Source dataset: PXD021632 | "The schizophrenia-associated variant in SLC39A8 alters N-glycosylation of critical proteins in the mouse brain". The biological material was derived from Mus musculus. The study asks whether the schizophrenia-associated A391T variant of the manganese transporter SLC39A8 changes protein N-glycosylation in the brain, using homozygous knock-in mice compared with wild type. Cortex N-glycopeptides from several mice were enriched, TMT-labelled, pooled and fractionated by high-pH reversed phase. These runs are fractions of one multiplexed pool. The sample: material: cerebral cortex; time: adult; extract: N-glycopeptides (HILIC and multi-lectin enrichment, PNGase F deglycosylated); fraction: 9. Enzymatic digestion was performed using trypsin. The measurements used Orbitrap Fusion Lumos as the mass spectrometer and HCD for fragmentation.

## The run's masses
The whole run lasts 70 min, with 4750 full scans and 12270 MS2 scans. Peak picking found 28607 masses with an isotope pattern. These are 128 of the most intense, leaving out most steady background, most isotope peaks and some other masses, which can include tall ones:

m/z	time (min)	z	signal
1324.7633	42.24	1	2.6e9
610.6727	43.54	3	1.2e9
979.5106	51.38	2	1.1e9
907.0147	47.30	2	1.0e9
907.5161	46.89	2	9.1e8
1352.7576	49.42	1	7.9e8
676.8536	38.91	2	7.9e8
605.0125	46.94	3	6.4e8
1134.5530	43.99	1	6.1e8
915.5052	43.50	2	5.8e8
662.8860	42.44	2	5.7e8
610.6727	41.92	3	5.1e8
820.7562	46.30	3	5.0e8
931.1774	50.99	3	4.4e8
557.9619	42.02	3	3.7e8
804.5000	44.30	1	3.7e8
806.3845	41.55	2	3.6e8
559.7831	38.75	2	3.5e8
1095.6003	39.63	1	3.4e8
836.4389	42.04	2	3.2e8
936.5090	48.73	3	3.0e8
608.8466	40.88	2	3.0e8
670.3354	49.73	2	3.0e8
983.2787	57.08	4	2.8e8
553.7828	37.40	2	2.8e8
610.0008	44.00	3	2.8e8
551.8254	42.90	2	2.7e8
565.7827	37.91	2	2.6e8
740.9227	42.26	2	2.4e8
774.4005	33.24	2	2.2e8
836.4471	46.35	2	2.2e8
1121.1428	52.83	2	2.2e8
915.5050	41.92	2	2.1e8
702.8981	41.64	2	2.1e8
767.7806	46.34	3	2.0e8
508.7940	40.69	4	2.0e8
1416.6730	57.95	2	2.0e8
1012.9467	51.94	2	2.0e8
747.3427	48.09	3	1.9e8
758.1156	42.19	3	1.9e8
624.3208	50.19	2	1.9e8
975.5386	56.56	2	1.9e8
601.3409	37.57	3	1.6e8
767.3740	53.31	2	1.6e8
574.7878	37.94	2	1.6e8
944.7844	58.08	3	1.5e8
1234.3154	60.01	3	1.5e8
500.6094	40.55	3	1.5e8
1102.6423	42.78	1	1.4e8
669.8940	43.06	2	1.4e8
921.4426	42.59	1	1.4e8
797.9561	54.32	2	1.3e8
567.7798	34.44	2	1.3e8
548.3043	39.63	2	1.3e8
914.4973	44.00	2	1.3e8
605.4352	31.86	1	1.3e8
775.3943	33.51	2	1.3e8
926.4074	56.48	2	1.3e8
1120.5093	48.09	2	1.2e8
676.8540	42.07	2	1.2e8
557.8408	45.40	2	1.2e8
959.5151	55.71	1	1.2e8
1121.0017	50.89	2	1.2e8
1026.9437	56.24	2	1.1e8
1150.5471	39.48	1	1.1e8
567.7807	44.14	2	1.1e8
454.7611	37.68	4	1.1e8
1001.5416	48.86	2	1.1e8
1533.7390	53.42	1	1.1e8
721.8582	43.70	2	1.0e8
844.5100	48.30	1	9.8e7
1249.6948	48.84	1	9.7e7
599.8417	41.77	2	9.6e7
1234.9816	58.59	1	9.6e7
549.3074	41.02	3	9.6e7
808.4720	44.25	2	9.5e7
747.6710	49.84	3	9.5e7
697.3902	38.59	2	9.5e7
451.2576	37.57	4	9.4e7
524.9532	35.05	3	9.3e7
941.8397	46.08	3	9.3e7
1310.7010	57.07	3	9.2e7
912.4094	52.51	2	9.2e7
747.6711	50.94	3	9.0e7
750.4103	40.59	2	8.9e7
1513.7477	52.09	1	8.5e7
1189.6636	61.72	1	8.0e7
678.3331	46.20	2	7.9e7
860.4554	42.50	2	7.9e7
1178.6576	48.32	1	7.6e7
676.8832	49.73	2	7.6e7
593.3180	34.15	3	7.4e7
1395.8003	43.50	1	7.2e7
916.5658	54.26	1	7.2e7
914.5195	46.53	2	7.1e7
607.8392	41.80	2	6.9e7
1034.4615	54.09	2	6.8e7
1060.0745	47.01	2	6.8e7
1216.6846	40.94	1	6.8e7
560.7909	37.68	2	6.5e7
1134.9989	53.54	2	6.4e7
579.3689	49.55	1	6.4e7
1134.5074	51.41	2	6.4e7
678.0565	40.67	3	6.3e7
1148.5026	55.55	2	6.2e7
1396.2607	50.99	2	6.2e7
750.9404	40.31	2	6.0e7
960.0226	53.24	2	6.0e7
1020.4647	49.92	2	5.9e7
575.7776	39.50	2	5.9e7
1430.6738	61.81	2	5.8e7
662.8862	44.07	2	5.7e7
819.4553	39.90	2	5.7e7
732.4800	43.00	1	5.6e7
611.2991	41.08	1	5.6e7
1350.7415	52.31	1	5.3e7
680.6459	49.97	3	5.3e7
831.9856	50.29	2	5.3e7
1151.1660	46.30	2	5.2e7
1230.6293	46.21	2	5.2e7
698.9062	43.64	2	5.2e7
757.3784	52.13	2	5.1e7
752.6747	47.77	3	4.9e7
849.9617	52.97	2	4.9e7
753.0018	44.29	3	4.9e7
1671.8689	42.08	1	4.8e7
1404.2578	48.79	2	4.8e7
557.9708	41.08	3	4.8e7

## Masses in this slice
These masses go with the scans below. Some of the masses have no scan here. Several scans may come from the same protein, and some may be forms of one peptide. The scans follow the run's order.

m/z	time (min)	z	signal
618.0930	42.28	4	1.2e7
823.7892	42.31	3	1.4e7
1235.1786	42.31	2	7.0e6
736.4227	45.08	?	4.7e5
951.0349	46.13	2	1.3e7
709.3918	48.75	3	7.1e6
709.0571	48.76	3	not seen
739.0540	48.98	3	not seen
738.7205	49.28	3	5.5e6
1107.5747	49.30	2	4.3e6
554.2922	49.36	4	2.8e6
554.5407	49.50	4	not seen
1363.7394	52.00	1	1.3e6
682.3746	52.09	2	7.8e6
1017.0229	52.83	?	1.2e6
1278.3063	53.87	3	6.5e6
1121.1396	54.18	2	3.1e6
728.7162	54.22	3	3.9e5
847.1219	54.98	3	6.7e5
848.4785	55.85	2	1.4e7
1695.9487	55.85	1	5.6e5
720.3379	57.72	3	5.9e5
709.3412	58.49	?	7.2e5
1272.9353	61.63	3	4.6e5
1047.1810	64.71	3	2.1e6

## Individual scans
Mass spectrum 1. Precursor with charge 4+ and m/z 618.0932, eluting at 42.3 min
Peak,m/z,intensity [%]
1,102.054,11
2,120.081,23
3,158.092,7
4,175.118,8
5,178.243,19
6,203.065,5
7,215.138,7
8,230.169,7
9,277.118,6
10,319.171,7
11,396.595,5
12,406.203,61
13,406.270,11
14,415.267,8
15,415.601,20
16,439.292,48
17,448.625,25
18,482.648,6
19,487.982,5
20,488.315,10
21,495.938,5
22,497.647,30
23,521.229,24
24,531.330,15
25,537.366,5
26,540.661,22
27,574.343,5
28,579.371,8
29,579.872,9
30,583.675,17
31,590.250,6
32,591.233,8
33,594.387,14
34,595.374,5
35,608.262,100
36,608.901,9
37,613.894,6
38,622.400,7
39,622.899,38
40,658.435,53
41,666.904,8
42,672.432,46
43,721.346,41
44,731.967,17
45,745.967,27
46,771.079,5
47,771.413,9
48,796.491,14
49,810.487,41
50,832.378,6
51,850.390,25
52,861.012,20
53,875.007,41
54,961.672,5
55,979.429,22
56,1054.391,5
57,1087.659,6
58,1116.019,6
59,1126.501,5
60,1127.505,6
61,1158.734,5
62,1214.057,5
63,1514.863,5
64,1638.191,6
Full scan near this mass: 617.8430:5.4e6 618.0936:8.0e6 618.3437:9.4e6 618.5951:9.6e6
Assignments:
  102.054 immonium E
  120.081 immonium F
  158.092 y1-NH3
  175.118 y1
  203.065 SN[Deamidated] internal
  230.169 intact tag
  277.118 FE internal
  319.171 y3
  396.595 b4³⁺
  406.203 y4
  415.601 b5³⁺
  448.625 b6³⁺
  497.647 b7³⁺
  521.229 y5
  537.366 b3²⁺
  540.661 b8³⁺
  583.675 b9³⁺
  590.250 y6-H2O
  591.233 y6-NH3
  594.387 b4²⁺
  608.262 y6
  613.894 b5-H2O²⁺
  622.899 b5²⁺
  672.432 b6²⁺
  721.346 y7
  745.967 b7²⁺
  810.487 b8²⁺
  832.378 y8-H2O
  850.390 y8
  875.007 b9²⁺
  979.429 y9
  1126.501 y10
  1127.505 y10 13C
Possible peptides:
* [TMT6plex]-K[TMT6plex]K[TMT6plex]ENGVFEEISN[Deamidated]SSGR (prob. 99%)

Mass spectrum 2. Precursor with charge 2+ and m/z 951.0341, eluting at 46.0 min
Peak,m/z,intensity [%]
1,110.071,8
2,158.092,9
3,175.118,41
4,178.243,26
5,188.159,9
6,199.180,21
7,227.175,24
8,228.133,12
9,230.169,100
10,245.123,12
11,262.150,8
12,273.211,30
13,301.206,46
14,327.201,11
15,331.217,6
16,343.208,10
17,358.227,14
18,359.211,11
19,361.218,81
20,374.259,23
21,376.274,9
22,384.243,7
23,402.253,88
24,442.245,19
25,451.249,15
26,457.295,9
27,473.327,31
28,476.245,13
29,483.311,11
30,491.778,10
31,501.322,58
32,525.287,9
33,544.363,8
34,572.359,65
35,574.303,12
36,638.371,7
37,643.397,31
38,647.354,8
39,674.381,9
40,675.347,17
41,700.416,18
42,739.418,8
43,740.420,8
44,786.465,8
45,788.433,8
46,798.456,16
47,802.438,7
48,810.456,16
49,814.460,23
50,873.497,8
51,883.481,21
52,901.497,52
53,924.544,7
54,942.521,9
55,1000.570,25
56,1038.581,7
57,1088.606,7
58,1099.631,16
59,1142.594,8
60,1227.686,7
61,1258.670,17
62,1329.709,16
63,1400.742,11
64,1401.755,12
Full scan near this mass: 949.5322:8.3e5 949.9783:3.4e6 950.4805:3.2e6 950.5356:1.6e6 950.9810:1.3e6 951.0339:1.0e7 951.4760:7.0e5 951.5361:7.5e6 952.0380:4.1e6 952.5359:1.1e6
Assignments:
  158.092 y1-NH3
  175.118 y1
  228.133 VQ internal
  230.169 intact tag
  245.123 y2-NH3
  262.150 y2
  273.211 a1
  301.206 b1
  327.201 VVQ internal
  343.208 y3-H2O
  361.218 y3
  374.259 a2
  384.243 b2-H2O
  402.253 b2
  473.327 a3
  476.245 y4
  483.311 b3-H2O
  501.322 b3
  544.363 a4
  572.359 b4
  643.397 b5
  674.381 y6
  700.416 b6
  786.465 a7
  802.438 y7
  814.460 b7
  873.497 a8
  883.481 b8-H2O
  901.497 b8
  942.521 precursor-NH3²⁺
  1099.631 b10
  1227.686 b11
  1258.670 y12
  1329.709 y13
  1400.742 y14
  1401.755 y14 13C
Possible peptides:
* [TMT6plex]-ATVAAGNSVVQVVN[Deamidated]VSR (prob. 99%)

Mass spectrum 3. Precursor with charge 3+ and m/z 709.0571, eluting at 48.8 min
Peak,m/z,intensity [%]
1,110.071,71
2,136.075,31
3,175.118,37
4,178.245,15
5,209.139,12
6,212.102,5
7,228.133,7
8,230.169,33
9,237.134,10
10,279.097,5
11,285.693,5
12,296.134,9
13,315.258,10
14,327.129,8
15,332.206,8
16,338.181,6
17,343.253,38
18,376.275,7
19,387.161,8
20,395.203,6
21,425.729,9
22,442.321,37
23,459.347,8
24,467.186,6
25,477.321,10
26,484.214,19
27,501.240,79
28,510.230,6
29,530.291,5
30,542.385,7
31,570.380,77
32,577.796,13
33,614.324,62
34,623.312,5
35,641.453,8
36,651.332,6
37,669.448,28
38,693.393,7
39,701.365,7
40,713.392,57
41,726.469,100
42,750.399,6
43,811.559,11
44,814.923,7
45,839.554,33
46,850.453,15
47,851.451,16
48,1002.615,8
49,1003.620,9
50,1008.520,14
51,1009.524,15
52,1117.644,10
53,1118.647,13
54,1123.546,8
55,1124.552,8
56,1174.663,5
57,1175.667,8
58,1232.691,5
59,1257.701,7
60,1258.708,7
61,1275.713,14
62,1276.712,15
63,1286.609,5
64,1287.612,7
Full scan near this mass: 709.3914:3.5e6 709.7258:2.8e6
Assignments:
  110.071 immonium H
  136.075 immonium Y
  175.118 y1
  209.139 HV-CO internal
  212.102 PN internal
  228.133 VQ internal
  230.169 intact tag
  237.134 HV internal
  279.097 YN[Deamidated] internal
  296.134 GTH internal
  315.258 a1
  327.129 PND internal
  338.181 THV internal
  343.253 b1
  387.161 y3-NH3
  395.203 GTHV internal
  425.729 y7²⁺
  442.321 b2
  484.214 y4-NH3
  501.240 y4
  542.385 a3
  570.380 b3
  614.324 y5
  641.453 a4
  669.448 b4
  713.392 y6
  726.469 b5
  811.559 a6
  839.554 b6
  850.453 y7
  851.451 y7 13C
  1002.615 b7
  1003.620 b7 13C
  1008.520 y9
  1009.524 y9 13C
  1117.644 b8
  1118.647 b8 13C
  1123.546 y10
  1124.552 y10 13C
  1174.663 b9
  1257.701 b10-H2O
  1258.708 b10-H2O 13C
  1275.713 b10
  1276.712 b10 13C
  1286.609 y11
  1287.612 y11 13C
Possible peptides:
* [TMT6plex]-LVQVGIYN[Deamidated]GTHVIPNDR (prob. 99%)

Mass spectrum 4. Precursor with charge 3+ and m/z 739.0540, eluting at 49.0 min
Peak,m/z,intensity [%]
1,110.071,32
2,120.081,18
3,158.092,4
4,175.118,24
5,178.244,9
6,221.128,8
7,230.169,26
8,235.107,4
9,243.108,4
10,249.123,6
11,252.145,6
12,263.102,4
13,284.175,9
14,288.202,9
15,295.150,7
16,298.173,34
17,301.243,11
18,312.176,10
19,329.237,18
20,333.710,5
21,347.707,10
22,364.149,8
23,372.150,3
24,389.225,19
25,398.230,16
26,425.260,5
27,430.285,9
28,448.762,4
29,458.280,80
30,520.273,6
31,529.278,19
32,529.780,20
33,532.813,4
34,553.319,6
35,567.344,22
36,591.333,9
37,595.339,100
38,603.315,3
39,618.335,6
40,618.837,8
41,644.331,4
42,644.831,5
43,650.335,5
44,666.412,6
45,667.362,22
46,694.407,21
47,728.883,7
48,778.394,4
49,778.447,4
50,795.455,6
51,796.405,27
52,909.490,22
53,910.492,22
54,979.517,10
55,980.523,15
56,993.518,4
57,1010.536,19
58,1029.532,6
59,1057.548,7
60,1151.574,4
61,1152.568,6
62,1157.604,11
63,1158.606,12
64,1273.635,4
Assignments:
  110.071 immonium H
  120.081 immonium F
  158.092 y1-NH3
  175.118 y1
  221.128 TF-CO internal
  230.169 intact tag
  235.107 FN[Deamidated]-CO internal
  243.108 NQ internal
  249.123 TF internal
  263.102 FN[Deamidated] internal
  295.150 y2-NH3
  298.173 b3²⁺
  301.243 a1
  312.176 y2
  329.237 b1
  347.707 b4²⁺
  364.149 TFN[Deamidated] internal
  372.150 ENQ internal
  389.225 b5-H2O²⁺
  398.230 b5²⁺
  425.260 y3
  430.285 a2
  458.280 b2
  520.273 b7-H2O²⁺
  529.278 b7²⁺
  529.780 b7²⁺ 13C
  553.319 y4
  567.344 a3
  595.339 b3
  644.331 b9-H2O²⁺
  644.831 b9-H2O²⁺ 13C
  650.335 y5-NH3
  666.412 a4
  667.362 y5
  694.407 b4
  778.394 y6-H2O
  795.455 b5
  796.405 y6
  909.490 y7
  910.492 y7 13C
  1010.536 y8
  1057.548 b7
  1157.604 y9
  1158.606 y9 13C
Possible peptides:
* [TMT6plex]-VEHVTFN[Deamidated]FTLENQIHR as its M+1 isotope (prob. 90%)

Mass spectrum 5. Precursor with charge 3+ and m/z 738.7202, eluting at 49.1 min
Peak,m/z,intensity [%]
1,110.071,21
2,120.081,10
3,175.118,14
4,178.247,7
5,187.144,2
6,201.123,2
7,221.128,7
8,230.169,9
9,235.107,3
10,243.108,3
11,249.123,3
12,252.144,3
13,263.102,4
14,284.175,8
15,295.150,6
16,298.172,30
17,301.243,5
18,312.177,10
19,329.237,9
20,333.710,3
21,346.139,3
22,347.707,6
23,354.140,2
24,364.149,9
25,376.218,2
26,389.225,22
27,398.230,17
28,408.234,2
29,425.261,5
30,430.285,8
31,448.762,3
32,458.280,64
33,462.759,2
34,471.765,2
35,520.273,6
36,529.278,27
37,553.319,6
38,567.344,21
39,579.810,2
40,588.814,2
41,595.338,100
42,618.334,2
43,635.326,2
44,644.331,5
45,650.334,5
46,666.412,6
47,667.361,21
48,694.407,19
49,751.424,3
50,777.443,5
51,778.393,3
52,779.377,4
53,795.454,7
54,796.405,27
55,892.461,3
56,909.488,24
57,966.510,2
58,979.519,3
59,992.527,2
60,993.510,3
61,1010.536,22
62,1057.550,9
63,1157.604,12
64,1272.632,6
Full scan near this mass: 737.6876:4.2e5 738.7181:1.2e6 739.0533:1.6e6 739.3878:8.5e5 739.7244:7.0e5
Assignments:
  110.071 immonium H
  120.081 immonium F
  175.118 y1
  201.123 VT internal
  221.128 TF-CO internal
  230.169 intact tag
  235.107 FN[Deamidated]-CO internal
  243.108 NQ internal
  249.123 TF internal
  263.102 FN[Deamidated] internal
  295.150 y2-NH3
  298.172 b3²⁺
  301.243 a1
  312.177 y2
  329.237 b1
  346.139 TFN[Deamidated]-H2O internal
  347.707 b4²⁺
  364.149 TFN[Deamidated] internal
  389.225 b5-H2O²⁺
  398.230 b5²⁺
  408.234 y3-NH3
  425.261 y3
  430.285 a2
  458.280 b2
  462.759 b6-H2O²⁺
  471.765 b6²⁺
  520.273 b7-H2O²⁺
  529.278 b7²⁺
  553.319 y4
  567.344 a3
  595.338 b3
  644.331 b9-H2O²⁺
  650.334 y5-NH3
  666.412 a4
  667.361 y5
  694.407 b4
  777.443 b5-H2O
  778.393 y6-H2O
  779.377 y6-NH3
  795.454 b5
  796.405 y6
  892.461 y7-NH3
  909.488 y7
  992.527 y8-H2O
  993.510 y8-NH3
  1010.536 y8
  1057.550 b7
  1157.604 y9
  1272.632 y10
Possible peptides:
* [TMT6plex]-VEHVTFN[Deamidated]FTLENQIHR (prob. 99%)

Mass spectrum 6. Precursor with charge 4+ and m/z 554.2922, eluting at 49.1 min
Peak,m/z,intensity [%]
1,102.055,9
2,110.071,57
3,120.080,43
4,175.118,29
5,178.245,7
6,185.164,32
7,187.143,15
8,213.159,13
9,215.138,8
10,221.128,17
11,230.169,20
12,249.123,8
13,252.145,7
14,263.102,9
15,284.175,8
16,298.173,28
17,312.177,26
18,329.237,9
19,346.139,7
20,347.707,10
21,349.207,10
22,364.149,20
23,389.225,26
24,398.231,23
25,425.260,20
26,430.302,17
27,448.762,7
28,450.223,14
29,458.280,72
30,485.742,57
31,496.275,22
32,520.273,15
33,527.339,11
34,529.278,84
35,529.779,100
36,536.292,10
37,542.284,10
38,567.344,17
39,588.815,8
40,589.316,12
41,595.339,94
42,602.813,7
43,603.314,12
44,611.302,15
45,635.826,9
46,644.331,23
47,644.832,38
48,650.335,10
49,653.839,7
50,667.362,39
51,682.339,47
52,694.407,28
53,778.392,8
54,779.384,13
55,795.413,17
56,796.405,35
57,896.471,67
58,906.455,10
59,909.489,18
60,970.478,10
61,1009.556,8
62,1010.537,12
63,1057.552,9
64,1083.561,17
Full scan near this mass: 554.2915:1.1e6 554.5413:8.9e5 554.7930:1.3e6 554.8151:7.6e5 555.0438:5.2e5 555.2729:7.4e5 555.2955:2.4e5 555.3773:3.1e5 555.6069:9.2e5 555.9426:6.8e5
The same neutral mass as scan 5, in a different charge state and at about the same time. Recurring here: scan 5's b7²⁺, y1, y2, y3, y5, y6, y7 and y8.
Assignments:
  102.055 immonium E
  110.071 immonium H
  120.080 immonium F
  175.118 y1
  187.143 TL-CO internal
  215.138 TL internal
  221.128 TF-CO internal
  230.169 intact tag
  249.123 TF internal
  263.102 FN[Deamidated] internal
  298.173 b3²⁺
  312.177 y2
  329.237 b1
  346.139 TFN[Deamidated]-H2O internal
  347.707 b4²⁺
  364.149 TFN[Deamidated] internal
  389.225 b5-H2O²⁺
  398.231 b5²⁺
  425.260 y3
  458.280 b2
  520.273 b7-H2O²⁺
  529.278 b7²⁺
  529.779 b7²⁺ 13C
  536.292 y4-NH3
  567.344 a3
  595.339 b3
  602.813 b8²⁺
  644.331 b9-H2O²⁺
  650.335 y5-NH3
  667.362 y5
  694.407 b4
  778.392 y6-H2O
  779.384 y6-NH3
  796.405 y6
  909.489 y7
  1010.537 y8
  1057.552 b7
Possible peptides:
* [TMT6plex]-VEHVTFN[Deamidated]FTLENQIHR (prob. 95%)

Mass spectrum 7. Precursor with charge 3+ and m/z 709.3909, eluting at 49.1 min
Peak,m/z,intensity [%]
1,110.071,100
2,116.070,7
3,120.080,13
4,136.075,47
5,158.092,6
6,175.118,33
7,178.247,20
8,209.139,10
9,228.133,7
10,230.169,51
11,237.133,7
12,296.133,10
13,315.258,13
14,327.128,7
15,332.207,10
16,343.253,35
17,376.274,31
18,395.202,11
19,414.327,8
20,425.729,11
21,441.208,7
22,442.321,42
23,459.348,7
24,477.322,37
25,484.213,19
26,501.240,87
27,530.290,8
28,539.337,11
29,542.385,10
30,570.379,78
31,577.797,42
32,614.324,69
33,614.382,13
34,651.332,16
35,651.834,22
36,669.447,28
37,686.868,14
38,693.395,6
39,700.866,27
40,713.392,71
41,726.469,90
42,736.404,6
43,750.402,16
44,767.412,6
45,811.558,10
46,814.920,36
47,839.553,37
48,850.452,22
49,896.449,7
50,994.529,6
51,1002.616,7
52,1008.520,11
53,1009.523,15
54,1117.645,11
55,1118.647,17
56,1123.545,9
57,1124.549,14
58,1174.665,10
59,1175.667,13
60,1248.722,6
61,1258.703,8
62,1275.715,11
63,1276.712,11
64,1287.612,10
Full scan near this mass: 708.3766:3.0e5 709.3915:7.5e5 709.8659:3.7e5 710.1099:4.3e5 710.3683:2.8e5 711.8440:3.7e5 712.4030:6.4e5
Assignments:
  110.071 immonium H
  136.075 immonium Y
  158.092 y1-NH3
  175.118 y1
  209.139 HV-CO internal
  228.133 VQ internal
  230.169 intact tag
  237.133 HV internal
  296.133 GTH internal
  315.258 a1
  327.128 PND internal
  343.253 b1
  395.202 GTHV internal
  414.327 a2
  425.729 y7²⁺
  442.321 b2
  484.213 y4-NH3
  501.240 y4
  542.385 a3
  570.379 b3
  614.324 y5
  669.447 b4
  713.392 y6
  726.469 b5
  811.558 a6
  839.553 b6
  850.452 y7
  1002.616 b7
  1008.520 y9
  1009.523 y9 13C
  1117.645 b8
  1118.647 b8 13C
  1123.545 y10
  1124.549 y10 13C
  1174.665 b9
  1175.667 b9 13C
  1275.715 b10
  1276.712 b10 13C
Possible peptides:
* [TMT6plex]-LVQVGIYN[Deamidated]GTHVIPNDR as its M+1 isotope (prob. 90%)

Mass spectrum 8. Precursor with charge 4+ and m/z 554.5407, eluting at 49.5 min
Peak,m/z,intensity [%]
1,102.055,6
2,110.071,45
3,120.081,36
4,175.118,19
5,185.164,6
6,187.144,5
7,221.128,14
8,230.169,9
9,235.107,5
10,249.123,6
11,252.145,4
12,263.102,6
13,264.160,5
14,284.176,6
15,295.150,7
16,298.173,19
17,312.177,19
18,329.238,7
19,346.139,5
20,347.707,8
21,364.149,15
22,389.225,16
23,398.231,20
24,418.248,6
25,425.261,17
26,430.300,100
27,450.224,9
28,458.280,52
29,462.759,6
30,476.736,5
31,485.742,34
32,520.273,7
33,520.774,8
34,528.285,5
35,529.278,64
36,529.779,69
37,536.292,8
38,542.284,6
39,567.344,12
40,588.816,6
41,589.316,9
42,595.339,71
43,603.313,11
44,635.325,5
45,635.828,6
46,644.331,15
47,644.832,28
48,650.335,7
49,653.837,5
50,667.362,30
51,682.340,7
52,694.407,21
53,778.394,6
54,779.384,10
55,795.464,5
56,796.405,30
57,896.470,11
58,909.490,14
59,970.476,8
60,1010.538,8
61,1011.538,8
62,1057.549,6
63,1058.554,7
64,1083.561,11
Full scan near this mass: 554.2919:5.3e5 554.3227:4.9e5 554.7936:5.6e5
Assignments:
  102.055 immonium E
  110.071 immonium H
  120.081 immonium F
  175.118 y1
  221.128 TF-CO internal
  230.169 intact tag
  235.107 FN[Deamidated]-CO internal
  249.123 TF internal
  263.102 FN[Deamidated] internal
  295.150 y2-NH3
  298.173 b3²⁺
  312.177 y2
  329.238 b1
  346.139 TFN[Deamidated]-H2O internal
  347.707 b4²⁺
  364.149 TFN[Deamidated] internal
  389.225 b5-H2O²⁺
  398.231 b5²⁺
  425.261 y3
  458.280 b2
  462.759 b6-H2O²⁺
  520.273 b7-H2O²⁺
  520.774 b7-H2O²⁺ 13C
  529.278 b7²⁺
  529.779 b7²⁺ 13C
  536.292 y4-NH3
  567.344 a3
  595.339 b3
  644.331 b9-H2O²⁺
  644.832 b9-H2O²⁺ 13C
  650.335 y5-NH3
  667.362 y5
  694.407 b4
  778.394 y6-H2O
  779.384 y6-NH3
  796.405 y6
  909.490 y7
  1010.538 y8
  1011.538 y8 13C
  1057.549 b7
  1058.554 b7 13C
Possible peptides:
* [TMT6plex]-VEHVTFN[Deamidated]FTLENQIHR as its M+1 isotope (prob. 90%)

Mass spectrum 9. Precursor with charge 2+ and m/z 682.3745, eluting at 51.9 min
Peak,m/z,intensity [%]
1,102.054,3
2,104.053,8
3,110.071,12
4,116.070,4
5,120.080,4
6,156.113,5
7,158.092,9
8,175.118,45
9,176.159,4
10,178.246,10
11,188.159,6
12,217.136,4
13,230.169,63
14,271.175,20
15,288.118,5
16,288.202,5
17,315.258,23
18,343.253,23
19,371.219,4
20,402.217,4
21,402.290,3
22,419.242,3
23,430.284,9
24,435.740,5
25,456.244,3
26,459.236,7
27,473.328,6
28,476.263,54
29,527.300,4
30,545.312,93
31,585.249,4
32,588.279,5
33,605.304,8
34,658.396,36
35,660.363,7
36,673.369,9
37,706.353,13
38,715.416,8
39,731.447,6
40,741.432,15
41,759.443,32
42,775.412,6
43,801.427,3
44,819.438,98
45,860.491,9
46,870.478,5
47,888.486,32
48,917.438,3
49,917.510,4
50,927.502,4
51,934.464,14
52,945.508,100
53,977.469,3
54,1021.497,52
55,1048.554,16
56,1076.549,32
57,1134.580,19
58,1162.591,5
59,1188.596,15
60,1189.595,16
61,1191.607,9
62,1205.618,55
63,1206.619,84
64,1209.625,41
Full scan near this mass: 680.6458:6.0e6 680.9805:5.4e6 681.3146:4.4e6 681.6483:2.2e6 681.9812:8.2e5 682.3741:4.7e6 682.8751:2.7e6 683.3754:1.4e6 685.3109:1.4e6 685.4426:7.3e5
Assignments:
  102.054 immonium E
  104.053 immonium M
  158.092 y1-NH3
  175.118 y1
  230.169 intact tag
  271.175 y2-NH3
  288.118 TEG internal
  288.202 y2
  315.258 a1
  343.253 b1
  402.217 y3-NH3
  402.290 a2
  419.242 y3
  430.284 b2
  459.236 y4-NH3
  476.263 y4
  527.300 b3-H2O
  545.312 b3
  588.279 y5-NH3
  605.304 y5
  658.396 b4
  673.369 precursor-H2O²⁺
  706.353 y6
  731.447 a5
  741.432 b5-H2O
  759.443 b5
  801.427 y7-H2O
  819.438 y7
  860.491 a6
  870.478 b6-H2O
  888.486 b6
  917.438 y8-NH3
  917.510 a7
  927.502 b7-H2O
  934.464 y8
  945.508 b7
  1021.497 y9
  1048.554 a8
  1076.549 b8
Possible peptides:
* [TMT6plex]-LSN[Deamidated]LTEGMLR (prob. 99%)

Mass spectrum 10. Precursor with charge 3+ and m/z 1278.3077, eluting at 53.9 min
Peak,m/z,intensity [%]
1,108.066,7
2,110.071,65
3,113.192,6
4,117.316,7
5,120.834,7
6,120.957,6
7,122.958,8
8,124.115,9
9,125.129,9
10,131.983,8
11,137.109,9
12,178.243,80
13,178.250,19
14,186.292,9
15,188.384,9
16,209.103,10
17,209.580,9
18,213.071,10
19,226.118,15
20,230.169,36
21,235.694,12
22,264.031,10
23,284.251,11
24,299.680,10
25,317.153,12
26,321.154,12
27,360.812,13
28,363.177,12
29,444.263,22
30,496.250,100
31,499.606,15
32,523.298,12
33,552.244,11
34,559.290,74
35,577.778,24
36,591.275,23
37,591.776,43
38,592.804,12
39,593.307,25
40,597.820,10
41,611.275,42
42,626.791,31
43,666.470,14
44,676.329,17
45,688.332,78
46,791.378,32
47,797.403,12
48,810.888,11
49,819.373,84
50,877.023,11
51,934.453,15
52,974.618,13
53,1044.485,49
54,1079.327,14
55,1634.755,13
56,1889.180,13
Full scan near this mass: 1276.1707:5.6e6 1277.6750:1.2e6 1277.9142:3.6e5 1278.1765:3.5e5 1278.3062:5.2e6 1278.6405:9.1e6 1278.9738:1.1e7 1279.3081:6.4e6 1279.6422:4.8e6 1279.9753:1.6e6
Assignments:
  110.071 immonium H
  209.103 HA internal
  226.118 PQ internal
  230.169 intact tag
  321.154 y2-NH3
  363.177 PQH internal
  444.263 b2
  496.250 y4
  559.290 b3
  591.275 b8²⁺
  592.804 y8²⁺
  611.275 y5
  626.791 b9²⁺
  676.329 b10²⁺
  688.332 b4
  791.378 a5
  819.373 b5
  1044.485 b7
Possible peptides:
* [TMT6plex]-VDDEMPQHAVLSGPNLFINNLN[Deamidated]K[TMT6plex]TDN[Deamidated]GTYR (prob. 40%)
* [TMT6plex]-VDDEMPQHAVLSGPN[Deamidated]LFINNLNK[TMT6plex]TDN[Deamidated]GTYR (prob. 15%)
* [TMT6plex]-VDDEMPQHAVLSGPNLFINN[Deamidated]LNK[TMT6plex]TDN[Deamidated]GTYR (prob. 10%)
* [TMT6plex]-VDDEMPQHAVLSGPNLFIN[Deamidated]NLNK[TMT6plex]TDN[Deamidated]GTYR (prob. 10%)
* something unlisted (prob. 25%)

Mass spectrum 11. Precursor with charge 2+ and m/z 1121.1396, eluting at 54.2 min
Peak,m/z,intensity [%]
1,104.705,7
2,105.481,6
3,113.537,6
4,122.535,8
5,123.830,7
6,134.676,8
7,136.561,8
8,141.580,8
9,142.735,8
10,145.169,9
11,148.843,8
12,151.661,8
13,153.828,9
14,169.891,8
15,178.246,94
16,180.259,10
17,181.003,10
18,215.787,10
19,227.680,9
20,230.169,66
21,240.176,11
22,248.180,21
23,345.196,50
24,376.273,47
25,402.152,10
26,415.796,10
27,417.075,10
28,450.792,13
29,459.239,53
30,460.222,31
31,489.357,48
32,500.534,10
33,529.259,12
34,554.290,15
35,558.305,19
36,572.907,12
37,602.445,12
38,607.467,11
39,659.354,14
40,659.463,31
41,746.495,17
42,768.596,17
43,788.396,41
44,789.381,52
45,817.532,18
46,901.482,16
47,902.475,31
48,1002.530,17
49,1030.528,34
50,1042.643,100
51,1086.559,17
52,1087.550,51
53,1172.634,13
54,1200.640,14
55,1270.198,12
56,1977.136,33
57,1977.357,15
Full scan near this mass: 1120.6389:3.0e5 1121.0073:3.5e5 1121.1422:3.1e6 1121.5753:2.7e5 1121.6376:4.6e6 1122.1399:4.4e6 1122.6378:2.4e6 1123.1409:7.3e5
Assignments:
  230.169 intact tag
  345.196 b1
  376.273 y1
  459.239 b2
  489.357 y2
  558.305 b3
  602.445 y3
  659.354 b4
  659.463 y4
  746.495 y5
  788.396 b5
  817.532 y6
  901.482 b6
  1042.643 y9
  1086.559 b8
Possible peptides:
* [TMT6plex]-N[Deamidated]NVTEIQGIPGAASGLIK[TMT6plex] (prob. 90%)
* [TMT6plex]-NN[Deamidated]VTEIQGIPGAASGLIK[TMT6plex] (prob. 5%)

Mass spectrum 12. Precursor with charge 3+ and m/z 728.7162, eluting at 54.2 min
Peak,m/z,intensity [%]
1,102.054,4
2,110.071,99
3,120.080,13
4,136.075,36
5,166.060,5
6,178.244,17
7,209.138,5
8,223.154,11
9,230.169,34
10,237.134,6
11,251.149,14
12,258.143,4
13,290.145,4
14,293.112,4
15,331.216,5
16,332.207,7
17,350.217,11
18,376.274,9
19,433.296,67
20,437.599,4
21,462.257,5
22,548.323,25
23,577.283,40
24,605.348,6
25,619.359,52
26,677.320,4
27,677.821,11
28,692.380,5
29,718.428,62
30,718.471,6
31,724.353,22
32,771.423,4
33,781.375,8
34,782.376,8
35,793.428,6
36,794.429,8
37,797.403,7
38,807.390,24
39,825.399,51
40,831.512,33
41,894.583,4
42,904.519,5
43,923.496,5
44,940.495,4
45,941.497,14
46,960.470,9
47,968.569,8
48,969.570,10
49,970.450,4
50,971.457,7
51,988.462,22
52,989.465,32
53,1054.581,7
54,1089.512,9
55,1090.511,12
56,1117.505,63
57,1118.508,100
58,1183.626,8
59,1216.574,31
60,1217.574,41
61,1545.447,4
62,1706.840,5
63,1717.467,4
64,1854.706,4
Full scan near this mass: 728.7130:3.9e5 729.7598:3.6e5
Assignments:
  102.054 immonium E
  110.071 immonium H
  120.080 immonium F
  136.075 immonium Y
  209.138 VH-CO internal
  223.154 HL-CO internal
  230.169 intact tag
  237.134 VH internal
  251.149 HL internal
  293.112 YE internal
  331.216 b1
  350.217 VHL internal
  376.274 y1
  433.296 y2
  462.257 b2
  548.323 y3
  577.283 b3
  619.359 y4
  677.320 b9²⁺
  718.428 y5
  724.353 b4
  797.403 a5
  807.390 b5-H2O
  825.399 b5
  831.512 y6
  960.470 a6
  968.569 y7
  970.450 b6-H2O
  988.462 b6
  1089.512 a7
  1090.511 a7 13C
  1117.505 b7
  1216.574 b8
  1217.574 b8 13C
Possible peptides:
* [TMT6plex]-TMN[Deamidated]FTYEVHLVADGK[TMT6plex] (prob. 99%)

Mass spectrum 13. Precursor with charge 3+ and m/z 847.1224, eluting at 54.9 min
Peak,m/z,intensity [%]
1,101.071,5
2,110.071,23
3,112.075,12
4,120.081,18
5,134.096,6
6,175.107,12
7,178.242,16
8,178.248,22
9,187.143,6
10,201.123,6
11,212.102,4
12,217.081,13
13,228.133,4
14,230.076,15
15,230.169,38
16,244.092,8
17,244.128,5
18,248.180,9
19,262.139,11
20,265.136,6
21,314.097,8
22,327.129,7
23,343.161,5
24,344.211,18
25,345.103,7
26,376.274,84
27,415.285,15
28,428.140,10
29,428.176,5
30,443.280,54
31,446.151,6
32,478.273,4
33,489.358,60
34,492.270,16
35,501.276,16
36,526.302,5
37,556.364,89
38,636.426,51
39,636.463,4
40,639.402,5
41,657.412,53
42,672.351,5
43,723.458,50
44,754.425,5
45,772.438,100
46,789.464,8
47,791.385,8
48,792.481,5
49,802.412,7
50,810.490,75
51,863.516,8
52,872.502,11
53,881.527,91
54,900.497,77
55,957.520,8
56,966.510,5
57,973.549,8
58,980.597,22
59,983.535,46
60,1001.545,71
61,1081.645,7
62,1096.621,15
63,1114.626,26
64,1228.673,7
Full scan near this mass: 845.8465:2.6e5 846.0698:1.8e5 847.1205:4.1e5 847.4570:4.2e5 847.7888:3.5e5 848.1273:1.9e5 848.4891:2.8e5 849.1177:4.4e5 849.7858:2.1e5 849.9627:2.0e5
Assignments:
  101.071 immonium Q
  120.081 immonium F
  201.123 TV internal
  217.081 TN[Deamidated] internal
  228.133 LN internal
  230.076 NN[Deamidated] internal
  230.169 intact tag
  244.092 N[Deamidated]Q internal
  343.161 LNN[Deamidated] internal
  344.211 b1
  345.103 NN[Deamidated]D internal
  376.274 y1
  415.285 a2
  443.280 b2
  446.151 NN[Deamidated]DT internal
  489.358 y2
  556.364 b3
  636.426 y3
  639.402 b4-H2O
  657.412 b4
  723.458 y4
  754.425 b5-H2O
  772.438 b5
  792.481 y5-H2O
  810.490 y5
  863.516 y6-H2O
  872.502 a6
  881.527 y6
  900.497 b6
  973.549 a7
  980.597 y7
  983.535 b7-H2O
  1001.545 b7
  1081.645 y8
  1096.621 b8-H2O
  1114.626 b8
  1228.673 b9
Possible peptides:
* [TMT6plex]-NVITN[Deamidated]QTLNN[Deamidated]DTVASSFLK[TMT6plex] (prob. 75%)
* [TMT6plex]-NVITN[Deamidated]QTLN[Deamidated]NDTVASSFLK[TMT6plex] (prob. 20%)

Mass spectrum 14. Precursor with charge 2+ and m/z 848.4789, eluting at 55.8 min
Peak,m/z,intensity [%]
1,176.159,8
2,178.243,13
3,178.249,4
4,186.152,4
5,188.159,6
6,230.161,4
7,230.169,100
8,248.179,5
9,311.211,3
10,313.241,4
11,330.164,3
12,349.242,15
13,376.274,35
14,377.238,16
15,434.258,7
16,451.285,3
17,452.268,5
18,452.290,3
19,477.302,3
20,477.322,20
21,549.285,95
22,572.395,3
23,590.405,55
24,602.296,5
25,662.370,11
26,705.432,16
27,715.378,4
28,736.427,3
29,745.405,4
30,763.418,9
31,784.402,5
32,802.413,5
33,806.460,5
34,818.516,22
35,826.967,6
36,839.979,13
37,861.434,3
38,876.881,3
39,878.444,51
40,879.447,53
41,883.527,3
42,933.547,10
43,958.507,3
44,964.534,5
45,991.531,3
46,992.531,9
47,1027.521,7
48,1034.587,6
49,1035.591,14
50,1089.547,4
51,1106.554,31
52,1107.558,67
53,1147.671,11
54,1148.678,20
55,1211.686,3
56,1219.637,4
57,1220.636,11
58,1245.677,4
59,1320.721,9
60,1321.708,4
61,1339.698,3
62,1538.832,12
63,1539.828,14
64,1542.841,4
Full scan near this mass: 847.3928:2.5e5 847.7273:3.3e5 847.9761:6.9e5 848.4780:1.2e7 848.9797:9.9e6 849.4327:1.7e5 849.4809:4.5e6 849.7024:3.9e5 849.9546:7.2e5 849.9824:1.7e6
Assignments:
  230.169 intact tag
  330.164 N[Deamidated]LT internal
  349.242 a1
  376.274 y1
  377.238 b1
  434.258 b2
  477.322 y2
  549.285 b3
  572.395 y3-H2O
  590.405 y3
  662.370 b4
  705.432 y4
  745.405 b5-H2O
  763.418 b5
  818.516 y5
  878.444 b6
  879.447 b6 13C
  933.547 y6
  991.531 b7
  1034.587 y7
  1106.554 b8
  1147.671 y8
  1219.637 b9
  1245.677 y9-NH3
Possible peptides:
* [TMT6plex]-FGN[Deamidated]LTDLN[Deamidated]LTK[TMT6plex] (prob. 99%)

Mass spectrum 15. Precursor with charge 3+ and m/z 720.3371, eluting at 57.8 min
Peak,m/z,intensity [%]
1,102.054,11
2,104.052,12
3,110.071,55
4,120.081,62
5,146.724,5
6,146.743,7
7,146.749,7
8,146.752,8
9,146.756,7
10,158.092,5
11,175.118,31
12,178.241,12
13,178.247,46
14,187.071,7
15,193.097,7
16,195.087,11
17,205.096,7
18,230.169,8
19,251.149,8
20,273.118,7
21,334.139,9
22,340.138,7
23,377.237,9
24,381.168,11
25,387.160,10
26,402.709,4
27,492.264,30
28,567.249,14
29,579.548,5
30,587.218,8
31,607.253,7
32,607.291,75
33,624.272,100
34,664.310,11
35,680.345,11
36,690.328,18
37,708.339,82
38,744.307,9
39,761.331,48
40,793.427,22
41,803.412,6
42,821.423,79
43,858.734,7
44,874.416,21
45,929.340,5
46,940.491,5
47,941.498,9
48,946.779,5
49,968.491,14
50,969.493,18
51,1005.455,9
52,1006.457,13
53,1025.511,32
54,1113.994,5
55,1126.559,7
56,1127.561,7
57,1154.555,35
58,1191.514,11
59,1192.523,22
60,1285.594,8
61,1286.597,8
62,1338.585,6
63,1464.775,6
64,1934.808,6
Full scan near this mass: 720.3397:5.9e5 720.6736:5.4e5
Assignments:
  102.054 immonium E
  104.052 immonium M
  110.071 immonium H
  120.081 immonium F
  158.092 y1-NH3
  175.118 y1
  187.071 GE internal
  195.087 HG internal
  205.096 FG internal
  230.169 intact tag
  251.149 LH internal
  273.118 y2-NH3
  334.139 FGE internal
  377.237 b1
  381.168 y6²⁺
  387.160 y3-NH3
  492.264 b2
  567.249 y4
  607.291 b3
  624.272 y5
  680.345 a4
  690.328 b4-H2O
  708.339 b4
  744.307 y6-NH3
  761.331 y6
  793.427 a5
  803.412 b5-H2O
  821.423 b5
  874.416 y7
  940.491 a6
  968.491 b6
  1005.455 y8
  1025.511 b7
  1126.559 a8
  1127.561 a8 13C
  1154.555 b8
  1191.514 y10
  1285.594 b9
  1286.597 b9 13C
  1338.585 y11
Possible peptides:
* [TMT6plex]-FN[Deamidated]DTLFGEMLHGYNN[Deamidated]R (prob. 95%)

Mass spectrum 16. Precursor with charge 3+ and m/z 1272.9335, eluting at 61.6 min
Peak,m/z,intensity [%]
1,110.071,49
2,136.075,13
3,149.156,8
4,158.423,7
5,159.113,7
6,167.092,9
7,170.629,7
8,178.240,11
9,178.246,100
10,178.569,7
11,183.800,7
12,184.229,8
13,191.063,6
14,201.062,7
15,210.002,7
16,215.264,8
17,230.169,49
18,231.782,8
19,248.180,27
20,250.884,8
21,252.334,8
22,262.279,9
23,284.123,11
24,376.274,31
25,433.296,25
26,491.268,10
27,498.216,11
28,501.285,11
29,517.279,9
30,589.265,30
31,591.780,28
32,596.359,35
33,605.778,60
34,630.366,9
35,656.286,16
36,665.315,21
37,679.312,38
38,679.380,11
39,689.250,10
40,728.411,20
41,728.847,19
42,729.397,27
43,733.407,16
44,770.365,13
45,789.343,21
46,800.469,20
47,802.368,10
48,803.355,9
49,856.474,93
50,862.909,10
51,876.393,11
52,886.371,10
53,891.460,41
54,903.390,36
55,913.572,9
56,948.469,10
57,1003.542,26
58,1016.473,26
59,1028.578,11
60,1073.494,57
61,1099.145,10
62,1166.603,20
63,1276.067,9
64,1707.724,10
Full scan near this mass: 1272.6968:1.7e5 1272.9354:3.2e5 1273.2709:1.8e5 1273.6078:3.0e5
Assignments:
  110.071 immonium H
  136.075 immonium Y
  230.169 intact tag
  284.123 PAN[Deamidated] internal
  376.274 y1
  433.296 y2
  589.265 b3
  596.359 y3
  605.778 b9²⁺
  679.312 b10²⁺
  728.847 b11²⁺
  789.343 b5
  802.368 b12²⁺
  856.474 y5
  903.390 b6
  1003.542 y6
  1016.473 b7
  1073.494 b8
  1166.603 y7
Possible peptides:
* [TMT6plex]-DEDAENLGHFVM[Oxidation]FPAN[Deamidated]GSIDLMYFPYYGK[TMT6plex] as its M+1 isotope (prob. 85%)
* something unlisted (prob. 15%)

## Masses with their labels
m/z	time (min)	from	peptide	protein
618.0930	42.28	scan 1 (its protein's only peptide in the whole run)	[TMT6plex]-K[TMT6plex]K[TMT6plex]ENGVFEEISN[Deamidated]SSGR	Nptn (rests on one peptide)
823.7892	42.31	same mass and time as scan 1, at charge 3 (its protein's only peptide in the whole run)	[TMT6plex]-K[TMT6plex]K[TMT6plex]ENGVFEEISN[Deamidated]SSGR	Nptn (rests on one peptide)
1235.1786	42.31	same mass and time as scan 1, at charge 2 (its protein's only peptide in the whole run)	[TMT6plex]-K[TMT6plex]K[TMT6plex]ENGVFEEISN[Deamidated]SSGR	Nptn (rests on one peptide)
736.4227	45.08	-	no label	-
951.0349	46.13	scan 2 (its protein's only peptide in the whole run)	[TMT6plex]-ATVAAGNSVVQVVN[Deamidated]VSR	Kiaa1549 (rests on one peptide)
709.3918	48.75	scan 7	[TMT6plex]-LVQVGIYN[Deamidated]GTHVIPNDR as its M+1 isotope	Grin1
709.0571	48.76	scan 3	[TMT6plex]-LVQVGIYN[Deamidated]GTHVIPNDR	Grin1
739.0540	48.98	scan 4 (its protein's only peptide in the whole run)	[TMT6plex]-VEHVTFN[Deamidated]FTLENQIHR as its M+1 isotope	Sv2a (rests on one peptide)
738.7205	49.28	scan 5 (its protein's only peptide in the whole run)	[TMT6plex]-VEHVTFN[Deamidated]FTLENQIHR	Sv2a (rests on one peptide)
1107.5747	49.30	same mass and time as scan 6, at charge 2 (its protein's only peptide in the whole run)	[TMT6plex]-VEHVTFN[Deamidated]FTLENQIHR	Sv2a (rests on one peptide)
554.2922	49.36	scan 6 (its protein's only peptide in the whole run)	[TMT6plex]-VEHVTFN[Deamidated]FTLENQIHR	Sv2a (rests on one peptide)
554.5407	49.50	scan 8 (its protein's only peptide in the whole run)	[TMT6plex]-VEHVTFN[Deamidated]FTLENQIHR as its M+1 isotope	Sv2a (rests on one peptide)
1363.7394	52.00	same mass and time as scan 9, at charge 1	[TMT6plex]-LSN[Deamidated]LTEGMLR	Elfn2
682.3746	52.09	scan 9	[TMT6plex]-LSN[Deamidated]LTEGMLR	Elfn2
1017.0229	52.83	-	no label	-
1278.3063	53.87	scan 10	[TMT6plex]-VDDEMPQHAVLSGPNLFINNLN[Deamidated]K[TMT6plex]TDN[Deamidated]GTYR (only a guess)	Cadm1, if the peptide is right
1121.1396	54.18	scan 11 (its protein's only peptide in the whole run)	[TMT6plex]-N[Deamidated]NVTEIQGIPGAASGLIK[TMT6plex] (site uncertain)	Slc12a5 (rests on one peptide)
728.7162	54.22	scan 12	[TMT6plex]-TMN[Deamidated]FTYEVHLVADGK[TMT6plex]	Grin1
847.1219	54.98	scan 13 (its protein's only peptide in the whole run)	[TMT6plex]-NVITN[Deamidated]QTLNN[Deamidated]DTVASSFLK[TMT6plex] (site uncertain)	Heph (rests on one peptide)
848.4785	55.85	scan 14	[TMT6plex]-FGN[Deamidated]LTDLN[Deamidated]LTK[TMT6plex]	Elfn2
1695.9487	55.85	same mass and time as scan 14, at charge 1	[TMT6plex]-FGN[Deamidated]LTDLN[Deamidated]LTK[TMT6plex]	Elfn2
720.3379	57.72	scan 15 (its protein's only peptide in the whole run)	[TMT6plex]-FN[Deamidated]DTLFGEMLHGYNN[Deamidated]R	Astn2 (rests on one peptide)
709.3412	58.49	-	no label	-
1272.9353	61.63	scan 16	[TMT6plex]-DEDAENLGHFVM[Oxidation]FPAN[Deamidated]GSIDLMYFPYYGK[TMT6plex] as its M+1 isotope	Atp1b2
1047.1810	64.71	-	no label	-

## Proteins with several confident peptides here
- Scans 3, 7 and 12: 2 peptides of Glutamate receptor ionotropic, NMDA 1 (Grin1, P35438). These scans cover residues 361-377 and 469-483 of its 938 residues.
- Scans 9 and 14: 2 peptides of Protein phosphatase 1 regulatory subunit 29 (Elfn2, Q68FM6). These scans cover residues 78-88 and 115-124 of its 823 residues.